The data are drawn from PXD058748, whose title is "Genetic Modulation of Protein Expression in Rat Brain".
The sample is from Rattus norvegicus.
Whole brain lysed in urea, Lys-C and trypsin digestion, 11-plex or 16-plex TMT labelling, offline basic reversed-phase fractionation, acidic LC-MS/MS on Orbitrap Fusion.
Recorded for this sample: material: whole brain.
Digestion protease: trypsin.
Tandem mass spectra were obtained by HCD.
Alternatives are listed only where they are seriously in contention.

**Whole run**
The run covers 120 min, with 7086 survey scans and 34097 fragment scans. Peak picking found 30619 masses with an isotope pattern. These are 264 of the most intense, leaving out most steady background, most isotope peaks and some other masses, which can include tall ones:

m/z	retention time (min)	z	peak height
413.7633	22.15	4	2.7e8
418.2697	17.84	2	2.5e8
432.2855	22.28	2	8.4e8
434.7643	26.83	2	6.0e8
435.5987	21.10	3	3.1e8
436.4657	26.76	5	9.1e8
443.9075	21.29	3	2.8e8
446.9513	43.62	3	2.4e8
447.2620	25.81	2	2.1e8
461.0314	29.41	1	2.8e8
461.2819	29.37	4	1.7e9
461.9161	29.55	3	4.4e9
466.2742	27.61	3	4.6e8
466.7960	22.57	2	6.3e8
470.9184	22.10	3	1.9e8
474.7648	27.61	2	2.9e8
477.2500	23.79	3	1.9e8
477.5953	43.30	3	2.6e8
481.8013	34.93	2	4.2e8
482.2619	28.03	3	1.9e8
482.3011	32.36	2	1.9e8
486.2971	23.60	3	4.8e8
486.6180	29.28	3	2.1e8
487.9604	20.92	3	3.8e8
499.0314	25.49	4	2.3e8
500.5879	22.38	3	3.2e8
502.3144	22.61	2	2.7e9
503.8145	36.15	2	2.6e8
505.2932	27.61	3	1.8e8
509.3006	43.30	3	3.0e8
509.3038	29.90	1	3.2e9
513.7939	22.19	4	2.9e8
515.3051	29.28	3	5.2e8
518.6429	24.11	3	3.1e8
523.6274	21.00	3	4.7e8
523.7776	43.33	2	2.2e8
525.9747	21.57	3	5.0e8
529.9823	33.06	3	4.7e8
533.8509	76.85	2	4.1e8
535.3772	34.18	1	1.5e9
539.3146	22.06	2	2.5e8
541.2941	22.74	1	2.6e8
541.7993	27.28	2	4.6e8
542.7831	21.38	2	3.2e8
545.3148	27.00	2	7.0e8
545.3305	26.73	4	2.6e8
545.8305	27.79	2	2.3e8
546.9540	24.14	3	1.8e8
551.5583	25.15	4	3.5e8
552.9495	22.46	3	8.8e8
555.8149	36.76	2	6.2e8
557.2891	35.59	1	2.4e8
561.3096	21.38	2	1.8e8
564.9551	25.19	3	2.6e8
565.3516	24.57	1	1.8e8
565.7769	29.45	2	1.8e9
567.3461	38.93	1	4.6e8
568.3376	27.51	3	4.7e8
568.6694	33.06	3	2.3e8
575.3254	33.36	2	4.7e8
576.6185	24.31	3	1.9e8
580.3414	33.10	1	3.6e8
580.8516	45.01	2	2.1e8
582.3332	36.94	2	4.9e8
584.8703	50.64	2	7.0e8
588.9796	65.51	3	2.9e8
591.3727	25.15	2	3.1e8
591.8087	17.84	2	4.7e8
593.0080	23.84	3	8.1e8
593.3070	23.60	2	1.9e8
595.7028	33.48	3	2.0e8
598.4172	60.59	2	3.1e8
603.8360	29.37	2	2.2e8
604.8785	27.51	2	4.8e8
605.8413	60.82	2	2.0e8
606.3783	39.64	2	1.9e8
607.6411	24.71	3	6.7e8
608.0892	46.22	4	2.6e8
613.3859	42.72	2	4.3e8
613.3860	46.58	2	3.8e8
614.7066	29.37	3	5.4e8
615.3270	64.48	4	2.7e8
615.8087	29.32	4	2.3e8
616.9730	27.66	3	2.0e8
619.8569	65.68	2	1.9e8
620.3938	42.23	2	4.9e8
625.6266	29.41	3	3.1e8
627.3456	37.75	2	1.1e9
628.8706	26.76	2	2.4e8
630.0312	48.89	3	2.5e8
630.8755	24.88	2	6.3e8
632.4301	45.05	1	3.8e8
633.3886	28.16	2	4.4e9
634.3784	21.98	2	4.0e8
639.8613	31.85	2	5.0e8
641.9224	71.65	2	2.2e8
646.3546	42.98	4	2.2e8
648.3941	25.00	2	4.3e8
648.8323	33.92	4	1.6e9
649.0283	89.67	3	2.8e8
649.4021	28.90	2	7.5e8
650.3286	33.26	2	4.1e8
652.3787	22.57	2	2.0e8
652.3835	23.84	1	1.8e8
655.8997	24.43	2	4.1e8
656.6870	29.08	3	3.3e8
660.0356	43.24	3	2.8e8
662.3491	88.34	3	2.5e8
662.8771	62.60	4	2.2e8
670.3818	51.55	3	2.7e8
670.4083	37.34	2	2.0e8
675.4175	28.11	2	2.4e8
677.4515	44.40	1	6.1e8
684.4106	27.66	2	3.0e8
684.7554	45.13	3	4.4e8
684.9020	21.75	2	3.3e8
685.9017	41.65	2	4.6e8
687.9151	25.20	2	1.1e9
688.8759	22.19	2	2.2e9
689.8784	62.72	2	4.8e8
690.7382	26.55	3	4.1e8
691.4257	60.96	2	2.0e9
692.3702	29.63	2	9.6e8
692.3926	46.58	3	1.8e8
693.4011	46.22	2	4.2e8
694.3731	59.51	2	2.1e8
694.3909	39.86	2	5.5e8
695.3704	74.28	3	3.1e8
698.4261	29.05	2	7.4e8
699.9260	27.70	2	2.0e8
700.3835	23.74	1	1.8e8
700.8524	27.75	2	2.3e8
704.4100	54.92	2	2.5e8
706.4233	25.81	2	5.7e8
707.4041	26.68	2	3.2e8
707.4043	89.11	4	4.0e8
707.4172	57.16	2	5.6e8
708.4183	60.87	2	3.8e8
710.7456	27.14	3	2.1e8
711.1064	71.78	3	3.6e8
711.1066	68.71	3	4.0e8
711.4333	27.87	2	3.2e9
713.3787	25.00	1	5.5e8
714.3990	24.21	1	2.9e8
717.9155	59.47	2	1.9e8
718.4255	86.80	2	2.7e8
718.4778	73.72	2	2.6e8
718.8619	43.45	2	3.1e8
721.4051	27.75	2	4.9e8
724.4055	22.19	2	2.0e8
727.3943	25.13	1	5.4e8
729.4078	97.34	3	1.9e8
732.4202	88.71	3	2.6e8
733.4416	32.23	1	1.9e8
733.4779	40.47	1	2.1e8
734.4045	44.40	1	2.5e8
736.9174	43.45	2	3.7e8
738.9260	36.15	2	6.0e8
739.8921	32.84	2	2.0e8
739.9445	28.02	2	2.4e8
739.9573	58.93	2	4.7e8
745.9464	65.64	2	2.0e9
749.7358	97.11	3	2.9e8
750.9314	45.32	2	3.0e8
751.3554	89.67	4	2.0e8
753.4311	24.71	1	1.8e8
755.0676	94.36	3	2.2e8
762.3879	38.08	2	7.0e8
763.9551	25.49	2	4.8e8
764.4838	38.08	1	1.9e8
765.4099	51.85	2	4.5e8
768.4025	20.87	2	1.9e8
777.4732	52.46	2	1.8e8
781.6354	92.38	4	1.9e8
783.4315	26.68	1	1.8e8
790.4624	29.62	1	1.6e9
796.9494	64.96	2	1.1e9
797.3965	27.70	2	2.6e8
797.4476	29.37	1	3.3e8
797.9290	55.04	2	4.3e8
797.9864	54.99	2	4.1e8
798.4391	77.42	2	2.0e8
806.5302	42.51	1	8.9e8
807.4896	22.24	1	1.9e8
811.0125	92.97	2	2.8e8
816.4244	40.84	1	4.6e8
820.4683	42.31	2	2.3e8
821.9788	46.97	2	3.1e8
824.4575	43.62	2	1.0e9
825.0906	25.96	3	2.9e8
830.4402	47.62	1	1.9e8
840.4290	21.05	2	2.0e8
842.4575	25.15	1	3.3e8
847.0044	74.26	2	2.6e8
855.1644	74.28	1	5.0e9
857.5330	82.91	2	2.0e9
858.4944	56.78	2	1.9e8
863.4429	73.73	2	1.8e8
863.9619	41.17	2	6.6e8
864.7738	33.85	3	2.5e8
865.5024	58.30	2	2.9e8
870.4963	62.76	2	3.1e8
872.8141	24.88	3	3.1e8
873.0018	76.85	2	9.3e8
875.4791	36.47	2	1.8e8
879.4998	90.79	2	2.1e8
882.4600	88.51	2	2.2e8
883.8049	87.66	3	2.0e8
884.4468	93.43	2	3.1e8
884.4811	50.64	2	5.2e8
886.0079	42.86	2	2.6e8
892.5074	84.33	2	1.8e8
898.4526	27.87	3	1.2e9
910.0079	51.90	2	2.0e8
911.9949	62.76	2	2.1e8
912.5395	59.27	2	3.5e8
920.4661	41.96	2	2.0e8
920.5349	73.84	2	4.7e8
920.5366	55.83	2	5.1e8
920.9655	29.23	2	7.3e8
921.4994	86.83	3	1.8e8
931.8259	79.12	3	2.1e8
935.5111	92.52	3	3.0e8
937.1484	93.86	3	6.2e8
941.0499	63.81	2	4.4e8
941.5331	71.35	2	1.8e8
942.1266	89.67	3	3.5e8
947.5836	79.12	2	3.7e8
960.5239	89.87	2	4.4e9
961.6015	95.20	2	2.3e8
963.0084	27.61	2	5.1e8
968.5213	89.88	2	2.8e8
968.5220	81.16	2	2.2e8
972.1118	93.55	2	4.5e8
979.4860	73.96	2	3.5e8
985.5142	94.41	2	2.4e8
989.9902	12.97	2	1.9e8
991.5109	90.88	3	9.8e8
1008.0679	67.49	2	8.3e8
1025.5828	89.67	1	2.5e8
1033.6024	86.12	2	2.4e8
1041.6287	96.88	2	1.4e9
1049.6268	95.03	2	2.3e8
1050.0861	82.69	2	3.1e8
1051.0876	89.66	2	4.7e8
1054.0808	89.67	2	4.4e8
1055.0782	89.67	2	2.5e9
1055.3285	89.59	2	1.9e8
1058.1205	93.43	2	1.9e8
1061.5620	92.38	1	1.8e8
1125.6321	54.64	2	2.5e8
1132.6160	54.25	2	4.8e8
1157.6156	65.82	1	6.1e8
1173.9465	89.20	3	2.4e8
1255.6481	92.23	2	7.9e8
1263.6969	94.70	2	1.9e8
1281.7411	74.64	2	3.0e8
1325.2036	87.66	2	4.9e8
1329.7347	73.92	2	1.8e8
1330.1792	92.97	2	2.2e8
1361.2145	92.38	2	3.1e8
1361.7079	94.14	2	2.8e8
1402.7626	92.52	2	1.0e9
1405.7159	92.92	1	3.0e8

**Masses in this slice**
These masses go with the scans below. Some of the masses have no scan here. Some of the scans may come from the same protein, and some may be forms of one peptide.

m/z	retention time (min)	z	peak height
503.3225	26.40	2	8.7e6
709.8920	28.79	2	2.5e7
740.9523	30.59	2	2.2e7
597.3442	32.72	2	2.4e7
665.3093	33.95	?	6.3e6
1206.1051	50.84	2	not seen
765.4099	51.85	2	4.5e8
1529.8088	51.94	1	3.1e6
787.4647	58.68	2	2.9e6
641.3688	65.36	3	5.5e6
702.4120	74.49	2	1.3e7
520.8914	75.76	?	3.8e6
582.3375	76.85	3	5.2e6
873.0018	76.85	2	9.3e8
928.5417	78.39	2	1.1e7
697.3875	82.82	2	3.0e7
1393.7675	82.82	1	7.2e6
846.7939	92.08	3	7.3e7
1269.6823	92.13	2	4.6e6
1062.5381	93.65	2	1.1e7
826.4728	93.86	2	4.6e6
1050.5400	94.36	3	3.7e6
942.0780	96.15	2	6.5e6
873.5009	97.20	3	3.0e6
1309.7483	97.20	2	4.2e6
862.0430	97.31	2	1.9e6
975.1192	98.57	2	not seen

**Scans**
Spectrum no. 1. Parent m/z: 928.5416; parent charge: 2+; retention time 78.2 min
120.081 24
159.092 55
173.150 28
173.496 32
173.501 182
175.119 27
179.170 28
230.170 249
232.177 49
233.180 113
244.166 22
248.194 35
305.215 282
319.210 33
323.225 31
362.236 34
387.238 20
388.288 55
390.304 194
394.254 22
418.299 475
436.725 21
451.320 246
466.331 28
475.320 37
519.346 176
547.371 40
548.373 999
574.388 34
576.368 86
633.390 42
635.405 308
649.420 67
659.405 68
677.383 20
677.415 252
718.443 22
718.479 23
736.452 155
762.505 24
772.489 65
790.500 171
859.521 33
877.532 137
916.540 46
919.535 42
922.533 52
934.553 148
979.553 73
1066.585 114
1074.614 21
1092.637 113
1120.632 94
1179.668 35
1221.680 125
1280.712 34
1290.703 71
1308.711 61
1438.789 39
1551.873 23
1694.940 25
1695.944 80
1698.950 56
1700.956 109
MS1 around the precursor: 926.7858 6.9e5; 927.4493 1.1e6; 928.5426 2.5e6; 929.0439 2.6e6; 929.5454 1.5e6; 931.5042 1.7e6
Fragment annotation: 159.092 immonium W, 305.215 cleaved tag, 390.304 a1, 418.299 b1, 451.320 y1, 519.346 b2, 548.373 y2, 576.368 b3, 635.405 y3, 649.420 a4, 659.405 b4-18, 677.415 b4, 718.443 y4-18, 736.452 y4, 762.505 a5, 772.489 b5-18, 790.500 b5, 859.521 b6-18, 877.532 b6, 916.540 b7-18, 919.535 precursor-18(2+), 922.533 y5, 934.553 b7, 979.553 y6, 1066.585 y7, 1092.637 a8, 1120.632 b8, 1179.668 y8, 1221.680 b9, 1280.712 y9, 1290.703 b10-18, 1308.711 b10, 1438.789 y11
Peptide call: [TMTpro]-LTGTLSGWTSPK[TMTpro]
Probability correct: 99%
Source protein: Aconitate hydratase, mitochondrial (Aco2, Q9ER34)

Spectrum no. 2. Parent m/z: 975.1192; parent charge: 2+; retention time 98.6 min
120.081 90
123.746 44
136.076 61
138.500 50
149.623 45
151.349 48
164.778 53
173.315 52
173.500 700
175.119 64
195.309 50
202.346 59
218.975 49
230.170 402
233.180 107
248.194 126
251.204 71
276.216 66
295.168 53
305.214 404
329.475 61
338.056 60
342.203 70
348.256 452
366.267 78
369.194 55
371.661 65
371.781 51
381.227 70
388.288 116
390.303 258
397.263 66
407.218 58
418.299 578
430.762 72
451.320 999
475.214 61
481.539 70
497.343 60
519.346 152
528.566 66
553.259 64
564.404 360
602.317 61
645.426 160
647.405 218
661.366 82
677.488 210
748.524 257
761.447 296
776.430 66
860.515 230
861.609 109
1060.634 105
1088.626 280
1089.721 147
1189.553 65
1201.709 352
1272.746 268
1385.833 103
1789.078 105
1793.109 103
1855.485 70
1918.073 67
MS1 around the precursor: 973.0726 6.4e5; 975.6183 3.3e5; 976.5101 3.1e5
Fragment annotation: 305.214 cleaved tag, 342.203 internal-DLL, 390.303 a1, 418.299 b1, 451.320 y1, 519.346 b2, 564.404 y2, 647.405 b3, 677.488 y3, 748.524 y4, 761.447 b4, 860.515 b5, 861.609 y5, 1060.634 a7, 1088.626 b7, 1089.721 y7, 1201.709 b8, 1272.746 b9, 1385.833 b10
Peptide call: [TMTpro]-LTQNVDLLALLK[TMTpro]
Probability correct: 99%
Source protein: Dedicator of cyto-kinesis 3 (Dock3, F1M4N6)

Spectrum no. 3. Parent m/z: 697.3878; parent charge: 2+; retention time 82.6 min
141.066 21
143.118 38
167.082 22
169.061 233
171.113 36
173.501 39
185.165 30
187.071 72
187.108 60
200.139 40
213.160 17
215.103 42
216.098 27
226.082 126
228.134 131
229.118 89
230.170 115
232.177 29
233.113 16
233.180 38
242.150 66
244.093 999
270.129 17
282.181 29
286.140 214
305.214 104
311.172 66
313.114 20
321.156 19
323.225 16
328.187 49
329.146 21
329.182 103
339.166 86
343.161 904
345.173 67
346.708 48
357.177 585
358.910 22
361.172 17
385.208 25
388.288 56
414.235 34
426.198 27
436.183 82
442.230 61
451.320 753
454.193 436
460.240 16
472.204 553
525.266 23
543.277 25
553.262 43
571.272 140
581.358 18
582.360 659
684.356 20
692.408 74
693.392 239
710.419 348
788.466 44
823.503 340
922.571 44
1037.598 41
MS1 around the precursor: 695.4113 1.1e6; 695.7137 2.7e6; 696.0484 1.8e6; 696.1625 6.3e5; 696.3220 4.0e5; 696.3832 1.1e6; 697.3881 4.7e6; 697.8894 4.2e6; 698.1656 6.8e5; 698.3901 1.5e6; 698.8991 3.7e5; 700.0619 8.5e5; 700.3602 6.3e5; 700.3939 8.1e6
Fragment annotation: 143.118 internal-GL-28, 169.061 b2-18, 171.113 internal-GL, 185.165 internal-VL-28, 187.071 b2, 187.108 internal-DV-28, 213.160 internal-VL, 215.103 internal-DV, 216.098 a3, 226.082 b3-18, 228.134 internal-GGL, 229.118 internal-LD, 242.150 internal-LQ, 244.093 b3, 286.140 internal-GLD, 305.214 cleaved tag, 328.187 internal-LDV, 329.182 a4, 339.166 b4-18, 343.161 internal-GGLD, 357.177 b4, 385.208 internal-GLDV, 451.320 y1, 454.193 b5-18, 472.204 b5, 543.277 a6, 553.262 b6-18, 571.272 b6, 582.360 y2, 684.356 b7, 692.408 y3-18, 693.392 y3-17, 710.419 y3, 823.503 y4, 922.571 y5, 1037.598 y6
Peptide call: [Acetyl]-SGGLDVLQMK[TMTpro]
Probability correct: 99%
Source protein: Small ribosomal subunit protein uS2 (Rpsa, P38983)

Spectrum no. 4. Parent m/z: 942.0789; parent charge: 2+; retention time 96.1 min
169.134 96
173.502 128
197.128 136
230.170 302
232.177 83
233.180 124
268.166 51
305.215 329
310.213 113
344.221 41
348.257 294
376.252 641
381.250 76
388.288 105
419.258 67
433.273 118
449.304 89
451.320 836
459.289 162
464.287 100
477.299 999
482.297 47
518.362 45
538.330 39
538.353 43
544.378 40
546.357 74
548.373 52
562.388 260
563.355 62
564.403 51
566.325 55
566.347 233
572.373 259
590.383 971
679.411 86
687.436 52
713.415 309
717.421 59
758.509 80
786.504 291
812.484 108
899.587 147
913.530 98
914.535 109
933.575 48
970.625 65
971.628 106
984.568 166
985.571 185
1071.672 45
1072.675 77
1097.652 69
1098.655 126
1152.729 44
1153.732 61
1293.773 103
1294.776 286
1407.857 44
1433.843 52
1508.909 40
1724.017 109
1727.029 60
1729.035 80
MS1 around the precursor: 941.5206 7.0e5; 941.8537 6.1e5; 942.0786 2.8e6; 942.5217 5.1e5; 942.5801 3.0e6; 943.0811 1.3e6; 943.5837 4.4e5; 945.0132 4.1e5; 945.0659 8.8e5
Fragment annotation: 169.134 internal-PV-28, 197.128 internal-PV, 305.215 cleaved tag, 310.213 internal-LPV, 348.257 a1, 376.252 b1, 381.250 internal-PVIA, 449.304 a2, 451.320 y1, 459.289 b2-18, 477.299 b2, 482.297 internal-PVIAT, 562.388 a3, 566.347 y2, 572.373 b3-18, 590.383 b3, 687.436 b4, 713.415 y3, 758.509 a5, 786.504 b5, 812.484 y4, 899.587 b6, 913.530 y5, 914.535 y5 isotope, 970.625 b7, 984.568 y6, 985.571 y6 isotope, 1071.672 b8, 1097.652 y7, 1152.729 b9-18, 1153.732 b9-18 isotope, 1293.773 y9
Peptide call: [TMTpro]-ATLPVIATVFDK[TMTpro]
Probability correct: 99%
Source protein: Regulator of MON1-CCZ1 complex (Rmc1, Q5PPI8)

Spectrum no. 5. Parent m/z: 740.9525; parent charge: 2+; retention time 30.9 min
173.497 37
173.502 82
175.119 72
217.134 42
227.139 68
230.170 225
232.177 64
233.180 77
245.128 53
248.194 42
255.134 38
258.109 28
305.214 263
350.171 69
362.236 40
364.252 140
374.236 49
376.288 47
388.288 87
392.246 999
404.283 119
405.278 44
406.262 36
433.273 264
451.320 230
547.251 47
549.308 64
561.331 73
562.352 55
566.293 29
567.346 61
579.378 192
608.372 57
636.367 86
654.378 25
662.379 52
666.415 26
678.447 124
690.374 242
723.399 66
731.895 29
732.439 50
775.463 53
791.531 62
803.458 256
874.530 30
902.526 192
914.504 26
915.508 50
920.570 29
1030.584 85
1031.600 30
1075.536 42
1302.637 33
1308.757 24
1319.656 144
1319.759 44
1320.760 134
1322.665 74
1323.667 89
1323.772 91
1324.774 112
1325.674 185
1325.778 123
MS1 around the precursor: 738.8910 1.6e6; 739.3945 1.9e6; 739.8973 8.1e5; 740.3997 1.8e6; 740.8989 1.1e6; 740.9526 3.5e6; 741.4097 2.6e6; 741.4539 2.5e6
Fragment annotation: 305.214 cleaved tag, 405.278 a1, 433.273 b1, 451.320 y1, 561.331 b2, 562.352 y2-17, 579.378 y2, 662.379 a3, 678.447 y3, 690.374 b3, 732.439 precursor-17(2+), 775.463 a4, 791.531 y4, 803.458 b4, 874.530 a5, 902.526 b5, 920.570 y5, 1030.584 b6, 1031.600 y6-17
Peptide call: [TMTpro]-QQELVQK[TMTpro]
Probability correct: 99%
Source protein: SET binding factor 1 (Sbf1, M0RAP5)

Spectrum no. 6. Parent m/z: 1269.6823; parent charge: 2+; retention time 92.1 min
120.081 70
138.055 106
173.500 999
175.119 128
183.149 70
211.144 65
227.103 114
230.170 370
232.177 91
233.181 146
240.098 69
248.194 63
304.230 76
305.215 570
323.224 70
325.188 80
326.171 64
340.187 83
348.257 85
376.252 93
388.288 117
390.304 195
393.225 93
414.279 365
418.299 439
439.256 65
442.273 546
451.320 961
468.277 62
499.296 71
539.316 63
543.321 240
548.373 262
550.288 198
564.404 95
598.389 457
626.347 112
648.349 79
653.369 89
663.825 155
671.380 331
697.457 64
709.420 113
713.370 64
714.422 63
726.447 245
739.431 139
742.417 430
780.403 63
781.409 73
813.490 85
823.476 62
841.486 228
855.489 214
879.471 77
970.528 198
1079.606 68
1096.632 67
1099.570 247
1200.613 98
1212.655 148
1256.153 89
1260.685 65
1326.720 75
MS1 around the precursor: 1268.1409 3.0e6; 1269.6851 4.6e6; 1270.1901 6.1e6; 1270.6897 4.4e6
Fragment annotation: 120.081 immonium F, 305.215 cleaved tag, 414.279 a1, 442.273 b1, 451.320 y1, 543.321 b2, 598.389 y2, 648.349 b9-18(2+), 653.369 b3-18, 671.380 b3, 709.420 y3-17, 714.422 a4, 726.447 y3, 742.417 b4, 813.490 a5, 823.476 b5-18, 841.486 b5, 855.489 y4, 970.528 b6, 1079.606 y6-17, 1096.632 y6, 1099.570 b7, 1212.655 b8, 1260.685 precursor-18(2+), 1326.720 y8
Peptide call: [TMTpro]-HTQAVEELTEQLEQFK[TMTpro]
Probability correct: 99%
Source protein: Myosin heavy chain 11 (Myh11, A0A8I5ZNN9)

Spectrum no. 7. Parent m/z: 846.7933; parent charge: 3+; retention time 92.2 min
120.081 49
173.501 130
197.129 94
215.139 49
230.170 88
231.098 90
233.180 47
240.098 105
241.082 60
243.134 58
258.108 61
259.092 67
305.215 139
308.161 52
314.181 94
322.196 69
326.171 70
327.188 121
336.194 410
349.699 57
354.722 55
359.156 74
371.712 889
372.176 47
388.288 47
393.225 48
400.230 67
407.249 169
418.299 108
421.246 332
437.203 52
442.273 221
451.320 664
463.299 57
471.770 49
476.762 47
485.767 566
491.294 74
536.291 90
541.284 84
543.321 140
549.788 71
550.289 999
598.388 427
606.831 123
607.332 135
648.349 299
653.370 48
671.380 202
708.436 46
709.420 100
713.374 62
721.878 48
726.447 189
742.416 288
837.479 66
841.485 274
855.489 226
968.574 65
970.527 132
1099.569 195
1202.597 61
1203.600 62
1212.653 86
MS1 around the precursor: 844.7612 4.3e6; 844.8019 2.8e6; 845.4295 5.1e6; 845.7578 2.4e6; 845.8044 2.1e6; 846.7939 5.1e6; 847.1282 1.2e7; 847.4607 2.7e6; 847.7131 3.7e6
The same neutral mass as scan 6, at another charge and at about the same time. Recurring here: scan 6's b5, b6, b7, b8, y1, y2, y3 and y4.
Fragment annotation: 120.081 immonium F, 197.129 internal-LT-18, 215.139 internal-LT, 231.098 internal-TE, 240.098 internal-EQ-18, 241.082 internal-EE-18, 243.134 internal-EL, 258.108 internal-EQ, 259.092 internal-EE, 305.215 cleaved tag, 327.188 b3-18(2+), 336.194 b3(2+), 359.156 internal-TEQ, 371.712 b4(2+), 372.176 internal-EEL, 421.246 b5(2+), 442.273 b1, 451.320 y1, 476.762 b6-18(2+), 485.767 b6(2+), 541.284 b7-18(2+), 543.321 b2, 550.289 b7(2+), 598.388 y2, 606.831 b8(2+), 607.332 b8(2+) isotope, 648.349 b9-18(2+), 653.370 b3-18, 671.380 b3, 708.436 y3-18, 709.420 y3-17, 721.878 b10(2+), 726.447 y3, 742.416 b4, 837.479 y4-18, 841.485 b5, 855.489 y4, 968.574 y5, 970.527 b6, 1099.569 b7, 1212.653 b8
Peptide call: [TMTpro]-HTQAVEELTEQLEQFK[TMTpro]
Probability correct: 99%
Source protein: Myosin heavy chain 11 (Myh11, A0A8I5ZNN9)

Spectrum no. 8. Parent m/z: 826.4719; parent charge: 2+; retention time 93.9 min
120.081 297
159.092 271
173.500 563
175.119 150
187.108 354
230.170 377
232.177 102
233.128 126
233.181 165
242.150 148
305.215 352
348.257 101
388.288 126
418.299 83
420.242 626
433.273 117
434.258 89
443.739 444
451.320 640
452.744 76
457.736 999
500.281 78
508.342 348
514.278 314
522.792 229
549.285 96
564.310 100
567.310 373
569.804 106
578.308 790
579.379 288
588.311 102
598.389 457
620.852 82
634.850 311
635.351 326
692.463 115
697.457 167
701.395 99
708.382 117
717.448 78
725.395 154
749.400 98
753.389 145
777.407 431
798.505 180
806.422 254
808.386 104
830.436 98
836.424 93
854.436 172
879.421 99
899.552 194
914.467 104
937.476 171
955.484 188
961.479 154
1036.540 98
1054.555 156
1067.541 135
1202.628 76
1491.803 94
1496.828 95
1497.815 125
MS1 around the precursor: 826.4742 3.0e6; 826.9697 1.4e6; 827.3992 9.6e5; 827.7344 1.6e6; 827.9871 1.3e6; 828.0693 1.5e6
Fragment annotation: 120.081 immonium F, 159.092 immonium W, 305.215 cleaved tag, 420.242 b1, 451.320 y1, 567.310 b2, 598.389 y2, 697.457 y3, 725.395 a3, 753.389 b3, 798.505 y4, 836.424 b4-18, 854.436 b4, 899.552 y5, 937.476 b5-18, 955.484 b5, 1036.540 b6-18, 1054.555 b6
Peptide call: [TMTpro]-DFWTTVFK[TMTpro]
Probability correct: 99%
Source protein: Trafficking protein particle complex subunit 6B (Trappc6b, D3ZES2)

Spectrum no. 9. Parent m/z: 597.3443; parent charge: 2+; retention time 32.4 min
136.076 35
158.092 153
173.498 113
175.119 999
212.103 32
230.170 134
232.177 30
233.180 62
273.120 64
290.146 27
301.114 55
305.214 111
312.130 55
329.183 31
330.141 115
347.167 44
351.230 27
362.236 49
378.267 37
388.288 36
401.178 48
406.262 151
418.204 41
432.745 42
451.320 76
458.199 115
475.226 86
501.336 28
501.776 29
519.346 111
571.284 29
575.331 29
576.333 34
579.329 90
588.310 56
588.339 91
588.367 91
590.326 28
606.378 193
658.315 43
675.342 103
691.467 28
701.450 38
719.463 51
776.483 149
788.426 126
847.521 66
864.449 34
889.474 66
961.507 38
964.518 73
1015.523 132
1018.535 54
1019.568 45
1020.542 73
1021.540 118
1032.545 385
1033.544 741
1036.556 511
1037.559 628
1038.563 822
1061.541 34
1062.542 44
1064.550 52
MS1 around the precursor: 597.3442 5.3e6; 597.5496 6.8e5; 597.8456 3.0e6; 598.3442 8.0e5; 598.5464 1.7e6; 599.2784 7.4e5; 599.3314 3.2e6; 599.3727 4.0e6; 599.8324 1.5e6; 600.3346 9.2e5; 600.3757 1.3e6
Fragment annotation: 158.092 y1-17, 175.119 y1, 273.120 y2-17, 290.146 y2, 301.114 internal-GAGD, 305.214 cleaved tag, 329.183 internal-SLGA, 330.141 y3-17, 347.167 y3, 378.267 a1, 401.178 y4-17, 406.262 b1, 418.204 y4, 458.199 y5-17, 475.226 y5, 501.336 b2-18, 519.346 b2, 571.284 y6-17, 588.310 y6, 588.339 precursor-18(2+), 588.367 b3-18, 606.378 b3, 658.315 y7-17, 675.342 y7, 691.467 a4, 701.450 b4-18, 719.463 b4, 776.483 b5, 788.426 y8, 847.521 b6, 1019.568 b8
Peptide call: [TMTpro]-TISLGAGDR
Probability correct: 99%
Source protein: SET binding factor 1 (Sbf1, M0RAP5)

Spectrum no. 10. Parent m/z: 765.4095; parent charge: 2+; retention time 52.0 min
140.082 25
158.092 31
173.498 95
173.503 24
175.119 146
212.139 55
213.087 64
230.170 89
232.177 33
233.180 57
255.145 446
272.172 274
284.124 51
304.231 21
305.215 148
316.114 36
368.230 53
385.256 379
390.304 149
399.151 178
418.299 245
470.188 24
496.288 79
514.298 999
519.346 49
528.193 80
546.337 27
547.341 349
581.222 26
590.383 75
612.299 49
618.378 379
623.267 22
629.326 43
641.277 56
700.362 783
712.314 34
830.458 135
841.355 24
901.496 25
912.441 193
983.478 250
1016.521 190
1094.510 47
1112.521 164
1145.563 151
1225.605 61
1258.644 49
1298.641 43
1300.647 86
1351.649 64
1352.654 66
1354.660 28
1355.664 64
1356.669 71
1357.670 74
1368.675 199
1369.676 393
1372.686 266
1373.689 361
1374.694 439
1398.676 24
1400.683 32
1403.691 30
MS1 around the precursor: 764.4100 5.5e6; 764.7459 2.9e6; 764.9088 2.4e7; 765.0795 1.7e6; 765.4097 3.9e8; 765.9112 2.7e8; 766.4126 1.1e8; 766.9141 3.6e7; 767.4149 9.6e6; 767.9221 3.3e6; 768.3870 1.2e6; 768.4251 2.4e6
Fragment annotation: 158.092 y1-17, 175.119 y1, 213.087 internal-PD, 255.145 y2-17, 272.172 y2, 284.124 internal-APD, 305.215 cleaved tag, 316.114 internal-ADE, 368.230 y3-17, 385.256 y3, 390.304 a1, 399.151 internal-PDAD, 418.299 b1, 496.288 y4-18, 514.298 y4, 519.346 a2, 528.193 internal-PDADE, 547.341 b2, 590.383 a3, 612.299 y5-17, 618.378 b3, 629.326 y5, 641.277 internal-PDADEL, 700.362 y6, 830.458 b5, 901.496 b6, 912.441 y8, 983.478 y9, 1016.521 b7, 1094.510 y10-18, 1112.521 y10, 1145.563 b8, 1258.644 b9
Peptide call: [TMTpro]-LEAPDADELPR
Probability correct: 99%
Source protein: Aconitate hydratase, mitochondrial (Aco2, Q9ER34)

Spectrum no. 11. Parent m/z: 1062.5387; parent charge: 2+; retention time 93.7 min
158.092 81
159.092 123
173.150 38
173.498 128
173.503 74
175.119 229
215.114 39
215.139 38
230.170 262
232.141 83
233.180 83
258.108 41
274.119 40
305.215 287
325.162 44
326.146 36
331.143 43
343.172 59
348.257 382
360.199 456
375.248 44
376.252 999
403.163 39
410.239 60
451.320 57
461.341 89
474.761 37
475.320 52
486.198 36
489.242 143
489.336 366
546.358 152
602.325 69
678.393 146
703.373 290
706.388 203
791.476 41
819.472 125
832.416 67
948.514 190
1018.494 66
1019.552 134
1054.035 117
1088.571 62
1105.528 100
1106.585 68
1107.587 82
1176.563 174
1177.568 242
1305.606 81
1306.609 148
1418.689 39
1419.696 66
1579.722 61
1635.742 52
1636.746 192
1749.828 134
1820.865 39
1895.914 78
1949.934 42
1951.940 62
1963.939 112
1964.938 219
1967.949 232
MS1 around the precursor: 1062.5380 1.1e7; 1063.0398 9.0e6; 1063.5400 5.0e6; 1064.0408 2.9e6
Fragment annotation: 158.092 y1-17, 159.092 immonium W, 175.119 y1, 215.114 y2-17, 215.139 internal-TI, 232.141 y2, 258.108 internal-EQ, 274.119 internal-SW, 305.215 cleaved tag, 331.143 internal-LGC[Carbamidomethyl], 343.172 y3-17, 348.257 a1, 360.199 y3, 376.252 b1, 403.163 internal-C[Carbamidomethyl]LE, 461.341 a2, 489.242 y4, 489.336 b2, 546.358 b3, 602.325 y5, 678.393 a4, 703.373 y6, 706.388 b4, 791.476 a5, 819.472 b5, 832.416 y7, 948.514 b6, 1018.494 y8, 1019.552 b7, 1054.035 precursor-17(2+), 1088.571 b8-18, 1105.528 y9, 1106.585 b8, 1107.587 b8 isotope, 1176.563 y10, 1177.568 y10 isotope, 1305.606 y11, 1418.689 y12, 1419.696 y12 isotope, 1635.742 y14
Peptide call: [TMTpro]-ALGC[Carbamidomethyl]LEASWETIEQGR
Probability correct: 99%
Source protein: Murinoglobulin-1 (Mug1, Q03626) (or a close relative)

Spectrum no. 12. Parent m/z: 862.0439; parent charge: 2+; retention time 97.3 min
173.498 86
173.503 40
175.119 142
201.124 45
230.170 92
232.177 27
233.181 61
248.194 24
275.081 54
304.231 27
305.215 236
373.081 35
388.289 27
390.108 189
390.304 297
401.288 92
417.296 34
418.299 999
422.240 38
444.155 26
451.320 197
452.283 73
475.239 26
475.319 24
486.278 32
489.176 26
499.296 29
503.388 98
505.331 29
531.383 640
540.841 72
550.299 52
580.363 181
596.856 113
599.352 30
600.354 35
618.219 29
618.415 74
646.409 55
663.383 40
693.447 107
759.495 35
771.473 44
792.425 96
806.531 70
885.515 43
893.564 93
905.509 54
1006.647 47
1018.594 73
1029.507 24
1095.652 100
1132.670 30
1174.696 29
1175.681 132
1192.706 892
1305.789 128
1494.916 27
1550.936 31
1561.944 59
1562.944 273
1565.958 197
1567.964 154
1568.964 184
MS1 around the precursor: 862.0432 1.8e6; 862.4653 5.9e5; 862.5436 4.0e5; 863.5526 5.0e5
Fragment annotation: 175.119 y1, 305.215 cleaved tag, 390.304 a1, 401.288 y3, 418.299 b1, 422.240 internal-PPLN, 503.388 a2, 531.383 b2, 550.299 internal-PPLNQ, 596.856 y10(2+), 663.383 internal-PPLNQL, 771.473 y6, 885.515 y7, 1095.652 y9, 1174.696 y10-18, 1175.681 y10-17, 1192.706 y10, 1305.789 y11
Peptide call: [TMTpro]-LIPPLNQLELLR
Probability correct: 99%
Source protein: Potassium voltage-gated channel subfamily Q member 2 (Kcnq2, A0A8I5ZWG8)

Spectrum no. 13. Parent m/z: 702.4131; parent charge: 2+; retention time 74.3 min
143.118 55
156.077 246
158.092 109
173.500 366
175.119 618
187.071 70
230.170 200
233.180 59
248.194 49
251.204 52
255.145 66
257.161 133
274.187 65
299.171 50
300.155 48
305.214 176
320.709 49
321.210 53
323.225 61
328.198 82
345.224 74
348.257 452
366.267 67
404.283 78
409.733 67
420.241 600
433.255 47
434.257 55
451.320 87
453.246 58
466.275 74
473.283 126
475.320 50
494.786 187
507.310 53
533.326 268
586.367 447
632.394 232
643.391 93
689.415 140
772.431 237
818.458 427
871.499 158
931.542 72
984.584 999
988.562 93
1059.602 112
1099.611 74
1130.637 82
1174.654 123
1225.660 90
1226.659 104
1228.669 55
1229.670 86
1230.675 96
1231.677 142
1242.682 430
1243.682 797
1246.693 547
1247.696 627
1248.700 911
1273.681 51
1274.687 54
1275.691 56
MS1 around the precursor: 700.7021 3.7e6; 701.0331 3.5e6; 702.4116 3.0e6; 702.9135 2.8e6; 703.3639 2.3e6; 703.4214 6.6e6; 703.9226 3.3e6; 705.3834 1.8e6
Fragment annotation: 158.092 y1-17, 175.119 y1, 187.071 internal-GE, 257.161 y2-17, 274.187 y2, 299.171 internal-GAAV, 300.155 internal-GEL, 305.214 cleaved tag, 328.198 y3-17, 345.224 y3, 420.241 b1, 473.283 y5, 533.326 b2, 586.367 y6, 632.394 b3, 689.415 b4, 772.431 y8, 818.458 b5, 871.499 y9, 931.542 b6, 984.584 y10, 988.562 b7, 1059.602 b8, 1130.637 b9
Peptide call: [TMTpro]-DLVGELGAAVR
Probability correct: 99%
Source protein: Tissue alpha-L-fucosidase (Fuca1, P17164)

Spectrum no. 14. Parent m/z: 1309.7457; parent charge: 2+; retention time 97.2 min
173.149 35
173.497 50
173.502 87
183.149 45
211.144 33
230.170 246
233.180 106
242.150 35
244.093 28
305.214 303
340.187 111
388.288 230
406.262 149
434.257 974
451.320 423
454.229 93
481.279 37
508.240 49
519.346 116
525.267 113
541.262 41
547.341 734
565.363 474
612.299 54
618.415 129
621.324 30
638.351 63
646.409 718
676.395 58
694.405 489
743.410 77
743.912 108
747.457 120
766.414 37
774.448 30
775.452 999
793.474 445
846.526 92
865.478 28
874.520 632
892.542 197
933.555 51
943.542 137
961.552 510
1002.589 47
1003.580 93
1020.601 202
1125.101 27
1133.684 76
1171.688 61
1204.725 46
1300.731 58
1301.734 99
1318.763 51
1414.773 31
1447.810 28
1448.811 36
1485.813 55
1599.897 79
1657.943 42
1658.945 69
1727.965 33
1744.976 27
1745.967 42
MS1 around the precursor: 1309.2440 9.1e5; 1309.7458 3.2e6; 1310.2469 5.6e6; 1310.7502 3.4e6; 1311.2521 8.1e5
Fragment annotation: 183.149 internal-PL-28, 211.144 internal-PL, 242.150 internal-IQ, 244.093 internal-EN, 305.214 cleaved tag, 340.187 internal-PLE, 406.262 a1, 434.257 b1, 451.320 y1, 454.229 internal-PLEN, 519.346 a2, 525.267 internal-PLENA, 547.341 b2, 565.363 y2, 618.415 a3, 638.351 internal-PLENAI, 646.409 b3, 676.395 y3-18, 694.405 y3, 747.457 a4, 775.452 b4, 793.474 y4, 846.526 a5, 874.520 b5, 892.542 y5, 933.555 a6, 943.542 b6-18, 961.552 b6, 1002.589 y6-18, 1003.580 y6-17, 1020.601 y6, 1133.684 y7, 1171.688 b8, 1204.725 y8, 1300.731 b9, 1301.734 y9-17, 1318.763 y9, 1414.773 b10, 1447.810 y10, 1448.811 y10 isotope, 1485.813 b11, 1657.943 y12, 1658.945 y12 isotope, 1744.976 y13, 1745.967 y13 isotope
Peptide call: [TMTpro]-ELVEVSPLENAIQVVENK[TMTpro]
Probability correct: 99%
Source protein: Dedicator of cyto-kinesis 3 (Dock3, F1M4N6)

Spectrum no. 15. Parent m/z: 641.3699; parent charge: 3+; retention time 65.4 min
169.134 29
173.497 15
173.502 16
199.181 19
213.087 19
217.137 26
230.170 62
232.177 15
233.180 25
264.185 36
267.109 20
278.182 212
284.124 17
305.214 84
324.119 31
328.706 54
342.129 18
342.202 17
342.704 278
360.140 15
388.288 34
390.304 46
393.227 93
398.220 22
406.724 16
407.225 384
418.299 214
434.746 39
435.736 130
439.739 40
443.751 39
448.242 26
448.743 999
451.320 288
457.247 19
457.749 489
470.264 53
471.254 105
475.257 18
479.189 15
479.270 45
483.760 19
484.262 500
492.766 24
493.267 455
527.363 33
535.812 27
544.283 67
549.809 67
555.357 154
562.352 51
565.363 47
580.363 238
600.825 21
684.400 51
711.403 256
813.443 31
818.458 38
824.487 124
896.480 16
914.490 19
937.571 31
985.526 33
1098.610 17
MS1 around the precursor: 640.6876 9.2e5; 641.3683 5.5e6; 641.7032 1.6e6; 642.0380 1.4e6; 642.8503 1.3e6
Fragment annotation: 267.109 internal-HE, 278.182 b2(2+), 305.214 cleaved tag, 342.129 internal-EET-18, 342.704 b3(2+), 360.140 internal-EET, 390.304 a1, 398.220 b4-18(2+), 407.225 b4(2+), 418.299 b1, 448.743 b5-18(2+), 451.320 y1, 457.749 b5(2+), 484.262 b6-18(2+), 493.267 b6(2+), 527.363 a2, 549.809 b7(2+), 555.357 b2, 562.352 y2-18, 580.363 y2, 684.400 b3, 711.403 y3, 813.443 b4, 824.487 y4, 896.480 b5-18, 914.490 b5, 937.571 y5, 985.526 b6, 1098.610 b7
Peptide call: [TMTpro]-IHEETALLMEK[TMTpro]
Probability correct: 99%
Source protein: Ubiquitin carboxyl-terminal hydrolase 8 (Usp8, D3ZN39)

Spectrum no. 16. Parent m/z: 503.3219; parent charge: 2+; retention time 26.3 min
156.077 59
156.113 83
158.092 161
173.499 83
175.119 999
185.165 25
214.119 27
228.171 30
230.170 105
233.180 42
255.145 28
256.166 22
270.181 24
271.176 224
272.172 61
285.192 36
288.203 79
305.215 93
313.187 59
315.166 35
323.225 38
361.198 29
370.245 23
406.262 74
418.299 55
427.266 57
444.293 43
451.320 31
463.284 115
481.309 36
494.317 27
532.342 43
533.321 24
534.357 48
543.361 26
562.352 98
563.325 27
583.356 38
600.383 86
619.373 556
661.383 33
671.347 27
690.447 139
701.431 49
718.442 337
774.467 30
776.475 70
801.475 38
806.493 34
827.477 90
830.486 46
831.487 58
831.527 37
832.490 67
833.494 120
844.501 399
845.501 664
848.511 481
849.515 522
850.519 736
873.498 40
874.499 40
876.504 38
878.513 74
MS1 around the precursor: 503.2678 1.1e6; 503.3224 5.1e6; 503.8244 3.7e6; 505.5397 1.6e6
Fragment annotation: 158.092 y1-17, 175.119 y1, 214.119 internal-GVG, 256.166 internal-VGV, 270.181 internal-GVI, 271.176 y2-17, 288.203 y2, 305.215 cleaved tag, 313.187 internal-GVGV, 370.245 y3-17, 406.262 b1, 427.266 y4-17, 444.293 y4, 463.284 b2, 494.317 precursor-18(2+), 534.357 a3, 543.361 y5, 562.352 b3, 583.356 y6-17, 600.383 y6, 619.373 b4, 690.447 a5, 718.442 b5, 831.527 b6
Peptide call: [TMTpro]-TGVGVIR
Probability correct: 99%
Source protein: Neuropilin and tolloid-like protein 2 (Neto2, C6K2K4)

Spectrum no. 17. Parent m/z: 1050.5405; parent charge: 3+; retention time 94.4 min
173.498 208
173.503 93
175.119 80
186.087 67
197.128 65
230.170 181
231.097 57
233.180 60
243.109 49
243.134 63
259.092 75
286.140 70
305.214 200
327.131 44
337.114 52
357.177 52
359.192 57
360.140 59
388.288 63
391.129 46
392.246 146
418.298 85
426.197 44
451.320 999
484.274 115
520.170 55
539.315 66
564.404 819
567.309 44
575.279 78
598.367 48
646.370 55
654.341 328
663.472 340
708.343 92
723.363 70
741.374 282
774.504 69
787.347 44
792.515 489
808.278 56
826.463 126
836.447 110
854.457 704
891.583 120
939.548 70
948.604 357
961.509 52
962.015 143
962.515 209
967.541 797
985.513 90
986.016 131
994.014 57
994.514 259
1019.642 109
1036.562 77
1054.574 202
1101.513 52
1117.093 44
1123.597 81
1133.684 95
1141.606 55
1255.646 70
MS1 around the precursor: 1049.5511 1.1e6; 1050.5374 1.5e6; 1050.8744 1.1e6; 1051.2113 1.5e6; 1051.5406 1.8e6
Fragment annotation: 186.087 internal-NA, 231.097 internal-TE, 243.109 internal-NAG, 243.134 internal-EL, 259.092 internal-EE, 286.140 internal-GVE, 305.214 cleaved tag, 357.177 internal-LEN, 360.140 internal-TEE, 391.129 internal-C[Carbamidomethyl]TE, 392.246 b1, 451.320 y1, 520.170 internal-C[Carbamidomethyl]TEE, 539.315 b2, 564.404 y2, 654.341 b3, 663.472 y3, 723.363 b4-18, 741.374 b4, 774.504 y4-18, 792.515 y4, 826.463 a5, 836.447 b5-18, 854.457 b5, 891.583 y5, 939.548 a6, 948.604 y6, 967.541 b6, 1019.642 y7, 1036.562 b7-18, 1054.574 b7, 1123.597 b8-18, 1133.684 y8, 1141.606 b8, 1255.646 b9
Peptide call: [TMTpro]-SFDSLISSNC[Carbamidomethyl]TEELENAGVEVLK[TMTpro]
Probability correct: 99%
Source protein: Glutathione reductase (Gsr, A0A8I6A0A3)

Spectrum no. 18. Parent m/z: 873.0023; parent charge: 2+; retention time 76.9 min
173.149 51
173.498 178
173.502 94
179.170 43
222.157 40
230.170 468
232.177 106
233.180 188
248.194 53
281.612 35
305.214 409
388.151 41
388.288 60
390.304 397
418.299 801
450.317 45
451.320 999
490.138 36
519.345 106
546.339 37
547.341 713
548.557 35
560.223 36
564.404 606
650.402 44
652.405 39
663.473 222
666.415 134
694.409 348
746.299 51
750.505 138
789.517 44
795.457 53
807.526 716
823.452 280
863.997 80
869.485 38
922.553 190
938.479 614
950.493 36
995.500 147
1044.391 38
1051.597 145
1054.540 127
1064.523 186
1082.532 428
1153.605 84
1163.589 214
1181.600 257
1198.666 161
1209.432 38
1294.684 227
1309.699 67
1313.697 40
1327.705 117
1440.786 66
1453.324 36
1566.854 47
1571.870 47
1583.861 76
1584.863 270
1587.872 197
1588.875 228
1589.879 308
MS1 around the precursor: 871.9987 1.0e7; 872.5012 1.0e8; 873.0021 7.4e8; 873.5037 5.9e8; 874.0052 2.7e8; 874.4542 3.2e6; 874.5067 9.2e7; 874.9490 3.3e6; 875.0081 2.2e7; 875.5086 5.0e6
Fragment annotation: 305.214 cleaved tag, 390.304 a1, 418.299 b1, 451.320 y1, 519.345 a2, 547.341 b2, 564.404 y2, 663.473 y3, 666.415 a3, 694.409 b3, 750.505 y4, 789.517 y5-18, 795.457 a4, 807.526 y5, 823.452 b4, 863.997 precursor-18(2+), 922.553 y6, 938.479 b5, 995.500 b6, 1051.597 y7, 1054.540 a7, 1064.523 b7-18, 1082.532 b7, 1153.605 a8, 1163.589 b8-18, 1181.600 b8, 1198.666 y8, 1294.684 b9, 1309.699 y9-18, 1327.705 y9
Peptide call: [TMTpro]-LEFEDGSVLK[TMTpro]
Probability correct: 99%
Source protein: Ubiquitin carboxyl-terminal hydrolase isozyme L1 (Uchl1, Q00981)

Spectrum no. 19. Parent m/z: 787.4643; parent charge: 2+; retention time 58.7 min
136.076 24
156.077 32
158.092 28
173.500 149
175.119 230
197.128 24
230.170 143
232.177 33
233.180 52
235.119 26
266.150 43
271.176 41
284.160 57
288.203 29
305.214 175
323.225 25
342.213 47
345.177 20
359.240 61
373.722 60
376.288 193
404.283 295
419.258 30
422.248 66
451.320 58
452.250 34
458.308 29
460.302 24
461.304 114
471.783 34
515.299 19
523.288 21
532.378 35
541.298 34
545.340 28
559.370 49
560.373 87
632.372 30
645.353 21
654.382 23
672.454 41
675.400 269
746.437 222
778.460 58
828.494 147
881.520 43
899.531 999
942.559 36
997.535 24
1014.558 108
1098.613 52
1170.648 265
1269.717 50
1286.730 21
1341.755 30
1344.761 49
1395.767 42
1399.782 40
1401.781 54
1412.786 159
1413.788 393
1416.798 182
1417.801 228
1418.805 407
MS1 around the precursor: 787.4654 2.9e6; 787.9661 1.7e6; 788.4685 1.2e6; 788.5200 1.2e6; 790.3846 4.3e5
Fragment annotation: 158.092 y1-17, 175.119 y1, 197.128 internal-PV, 266.150 internal-PVS-18, 271.176 y2-17, 284.160 internal-PVS, 288.203 y2, 305.214 cleaved tag, 342.213 y3-17, 345.177 internal-SSVA, 359.240 y3, 376.288 a1, 404.283 b1, 458.308 y4, 461.304 b2, 532.378 a3, 541.298 internal-PVSSVA, 545.340 y5, 560.373 b3, 632.372 y6, 675.400 b4, 746.437 b5, 778.460 precursor-18(2+), 828.494 y8, 881.520 y9-18, 899.531 y9, 942.559 b7, 997.535 y10-17, 1014.558 y10, 1098.613 b9-18, 1170.648 y12, 1286.730 b11
Peptide call: [TMTpro]-VGVDAPVSSVALR
Probability correct: 99%
Source protein: Regucalcin (Rgn, Q03336)

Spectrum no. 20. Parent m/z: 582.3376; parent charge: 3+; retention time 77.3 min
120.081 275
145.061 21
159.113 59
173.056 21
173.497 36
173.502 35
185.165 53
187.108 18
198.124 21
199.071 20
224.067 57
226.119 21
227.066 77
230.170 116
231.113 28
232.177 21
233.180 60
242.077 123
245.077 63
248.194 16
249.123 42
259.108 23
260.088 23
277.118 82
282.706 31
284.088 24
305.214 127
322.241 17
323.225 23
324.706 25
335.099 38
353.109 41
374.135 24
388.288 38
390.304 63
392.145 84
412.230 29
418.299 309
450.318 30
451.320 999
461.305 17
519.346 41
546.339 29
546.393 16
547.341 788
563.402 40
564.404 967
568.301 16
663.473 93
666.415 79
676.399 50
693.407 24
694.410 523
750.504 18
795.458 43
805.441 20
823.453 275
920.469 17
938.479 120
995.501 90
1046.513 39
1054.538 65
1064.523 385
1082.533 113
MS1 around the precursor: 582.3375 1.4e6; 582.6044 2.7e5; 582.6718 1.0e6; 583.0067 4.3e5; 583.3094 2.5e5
The same neutral mass as scan 18, at another charge and at about the same time. Shared peaks include that scan's b4, b5, b6, b7, y1, y2, y3 and y4.
Fragment annotation: 120.081 immonium F, 145.061 internal-GS, 159.113 internal-SV-28, 173.056 internal-DG, 187.108 internal-SV, 227.066 internal-ED-18, 242.077 internal-DGS-18, 245.077 internal-ED, 249.123 internal-EF-28, 259.108 internal-EF-18, 260.088 internal-DGS, 277.118 internal-EF, 282.706 y2(2+), 305.214 cleaved tag, 374.135 internal-FED-18, 390.304 a1, 392.145 internal-FED, 418.299 b1, 451.320 y1, 519.346 a2, 546.393 y2-18, 547.341 b2, 564.404 y2, 663.473 y3, 666.415 a3, 676.399 b3-18, 694.410 b3, 750.504 y4, 795.458 a4, 805.441 b4-18, 823.453 b4, 920.469 b5-18, 938.479 b5, 995.501 b6, 1054.538 a7, 1064.523 b7-18, 1082.533 b7
Peptide call: [TMTpro]-LEFEDGSVLK[TMTpro]
Probability correct: 99%
Source protein: Ubiquitin carboxyl-terminal hydrolase isozyme L1 (Uchl1, Q00981)

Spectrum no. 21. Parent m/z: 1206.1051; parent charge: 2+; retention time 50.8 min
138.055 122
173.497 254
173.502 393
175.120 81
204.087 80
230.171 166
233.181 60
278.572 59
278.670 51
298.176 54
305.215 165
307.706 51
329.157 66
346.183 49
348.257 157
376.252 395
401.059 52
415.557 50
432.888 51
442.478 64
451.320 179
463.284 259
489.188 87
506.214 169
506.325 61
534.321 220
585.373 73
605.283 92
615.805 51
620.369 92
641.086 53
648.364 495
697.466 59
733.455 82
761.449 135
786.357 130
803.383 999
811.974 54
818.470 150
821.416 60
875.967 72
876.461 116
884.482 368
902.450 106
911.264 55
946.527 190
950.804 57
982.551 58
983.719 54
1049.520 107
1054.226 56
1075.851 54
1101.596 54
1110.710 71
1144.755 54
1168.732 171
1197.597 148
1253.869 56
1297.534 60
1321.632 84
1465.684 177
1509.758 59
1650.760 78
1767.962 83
Fragment annotation: 175.120 y1, 298.176 internal-VPT, 305.215 cleaved tag, 329.157 y3-17, 346.183 y3, 348.257 a1, 376.252 b1, 463.284 b2, 489.188 y4-17, 506.214 y4, 506.325 a3, 534.321 b3, 605.283 y5, 620.369 a4, 648.364 b4, 733.455 a5, 761.449 b5, 786.357 y7-17, 803.383 y7, 818.470 b6, 902.450 y8, 946.527 b7, 1049.520 y9, 1197.597 precursor-17(2+), 1321.632 y12, 1465.684 y14, 1509.758 b13, 1650.760 y16
Peptide call: [TMTpro]-ASANLGQGSGSQFVPTVC[Carbamidomethyl]NGR
Probability correct: 99%
Source protein: Metabotropic glutamate receptor 2 (Grm2, P31421)

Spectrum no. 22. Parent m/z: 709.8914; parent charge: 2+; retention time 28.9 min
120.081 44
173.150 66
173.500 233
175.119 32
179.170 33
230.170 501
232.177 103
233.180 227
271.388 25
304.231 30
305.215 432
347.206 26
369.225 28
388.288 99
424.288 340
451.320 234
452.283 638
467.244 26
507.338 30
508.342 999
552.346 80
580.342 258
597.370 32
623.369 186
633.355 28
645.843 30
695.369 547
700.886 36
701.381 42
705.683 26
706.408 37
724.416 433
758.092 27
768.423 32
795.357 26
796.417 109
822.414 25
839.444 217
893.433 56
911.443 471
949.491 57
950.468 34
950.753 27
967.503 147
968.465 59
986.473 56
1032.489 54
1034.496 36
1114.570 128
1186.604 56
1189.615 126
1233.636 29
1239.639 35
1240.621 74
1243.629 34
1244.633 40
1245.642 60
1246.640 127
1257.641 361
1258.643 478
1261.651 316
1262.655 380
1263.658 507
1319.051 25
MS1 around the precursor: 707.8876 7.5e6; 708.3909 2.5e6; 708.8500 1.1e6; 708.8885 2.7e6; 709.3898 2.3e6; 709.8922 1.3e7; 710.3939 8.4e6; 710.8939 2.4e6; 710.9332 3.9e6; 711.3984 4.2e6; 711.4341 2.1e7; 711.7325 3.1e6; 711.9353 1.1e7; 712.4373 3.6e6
Fragment annotation: 120.081 immonium F, 305.215 cleaved tag, 424.288 a1, 451.320 y1, 452.283 b1, 508.342 y2, 552.346 a2, 580.342 b2, 623.369 y3, 695.369 b3, 700.886 precursor-18(2+), 701.381 precursor-17(2+), 706.408 y4-18, 724.416 y4, 768.423 a4, 796.417 b4, 822.414 y5-17, 839.444 y5, 893.433 b5-18, 911.443 b5, 949.491 y6-18, 967.503 y6, 968.465 b6
Peptide call: [TMTpro]-FQDTDGK[TMTpro]
Probability correct: 99%
Source protein: 6-phosphogluconate dehydrogenase, decarboxylating (Q7TP11)

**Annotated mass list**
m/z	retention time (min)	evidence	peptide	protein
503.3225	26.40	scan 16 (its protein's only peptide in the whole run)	[TMTpro]-TGVGVIR	Neto2 (rests on one peptide)
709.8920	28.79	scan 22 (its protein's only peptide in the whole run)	[TMTpro]-FQDTDGK[TMTpro]	6-phosphogluconate dehydrogenase, decarboxylating (Q7TP11) (rests on one peptide)
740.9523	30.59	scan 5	[TMTpro]-QQELVQK[TMTpro]	Sbf1
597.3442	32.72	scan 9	[TMTpro]-TISLGAGDR	Sbf1
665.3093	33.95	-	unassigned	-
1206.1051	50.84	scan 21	[TMTpro]-ASANLGQGSGSQFVPTVC[Carbamidomethyl]NGR	Grm2
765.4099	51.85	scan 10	[TMTpro]-LEAPDADELPR	Aco2
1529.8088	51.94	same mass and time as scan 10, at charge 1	[TMTpro]-LEAPDADELPR	Aco2
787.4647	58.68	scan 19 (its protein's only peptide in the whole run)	[TMTpro]-VGVDAPVSSVALR	Rgn (rests on one peptide)
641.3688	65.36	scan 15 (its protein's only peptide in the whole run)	[TMTpro]-IHEETALLMEK[TMTpro]	Usp8 (rests on one peptide)
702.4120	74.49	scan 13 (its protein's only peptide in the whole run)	[TMTpro]-DLVGELGAAVR	Fuca1 (rests on one peptide)
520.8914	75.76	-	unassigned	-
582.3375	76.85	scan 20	[TMTpro]-LEFEDGSVLK[TMTpro]	Uchl1
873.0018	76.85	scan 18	[TMTpro]-LEFEDGSVLK[TMTpro]	Uchl1
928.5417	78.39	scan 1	[TMTpro]-LTGTLSGWTSPK[TMTpro]	Aco2
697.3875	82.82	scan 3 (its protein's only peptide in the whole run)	[Acetyl]-SGGLDVLQMK[TMTpro]	Rpsa (rests on one peptide)
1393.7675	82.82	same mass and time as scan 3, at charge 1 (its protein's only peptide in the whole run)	[Acetyl]-SGGLDVLQMK[TMTpro]	Rpsa (rests on one peptide)
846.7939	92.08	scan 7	[TMTpro]-HTQAVEELTEQLEQFK[TMTpro]	Myh11
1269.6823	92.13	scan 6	[TMTpro]-HTQAVEELTEQLEQFK[TMTpro]	Myh11
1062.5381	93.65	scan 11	[TMTpro]-ALGC[Carbamidomethyl]LEASWETIEQGR	Mug1 (or a close relative)
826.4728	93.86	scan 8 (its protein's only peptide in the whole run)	[TMTpro]-DFWTTVFK[TMTpro]	Trappc6b (rests on one peptide)
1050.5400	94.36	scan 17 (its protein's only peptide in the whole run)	[TMTpro]-SFDSLISSNC[Carbamidomethyl]TEELENAGVEVLK[TMTpro]	Gsr (rests on one peptide)
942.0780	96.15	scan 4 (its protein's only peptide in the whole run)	[TMTpro]-ATLPVIATVFDK[TMTpro]	Rmc1 (rests on one peptide)
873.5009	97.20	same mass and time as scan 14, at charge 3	[TMTpro]-ELVEVSPLENAIQVVENK[TMTpro]	Dock3
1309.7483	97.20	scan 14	[TMTpro]-ELVEVSPLENAIQVVENK[TMTpro]	Dock3
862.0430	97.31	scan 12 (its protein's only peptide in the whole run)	[TMTpro]-LIPPLNQLELLR	Kcnq2 (rests on one peptide)
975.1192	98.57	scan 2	[TMTpro]-LTQNVDLLALLK[TMTpro]	Dock3

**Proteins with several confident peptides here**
- Scans 1 and 10: 2 peptides of Aconitate hydratase, mitochondrial (Aco2, Q9ER34). These scans cover residues 234-245 and 524-534 of its 780 residues.
- Scans 2 and 14: 2 peptides of Dedicator of cyto-kinesis 3 (Dock3, F1M4N6). These scans cover residues 603-614 and 1500-1517 of its 2071 residues.
- Scans 5 and 9: 2 peptides of SET binding factor 1 (Sbf1, M0RAP5). These scans cover residues 185-193 and 742-748 of its 1893 residues.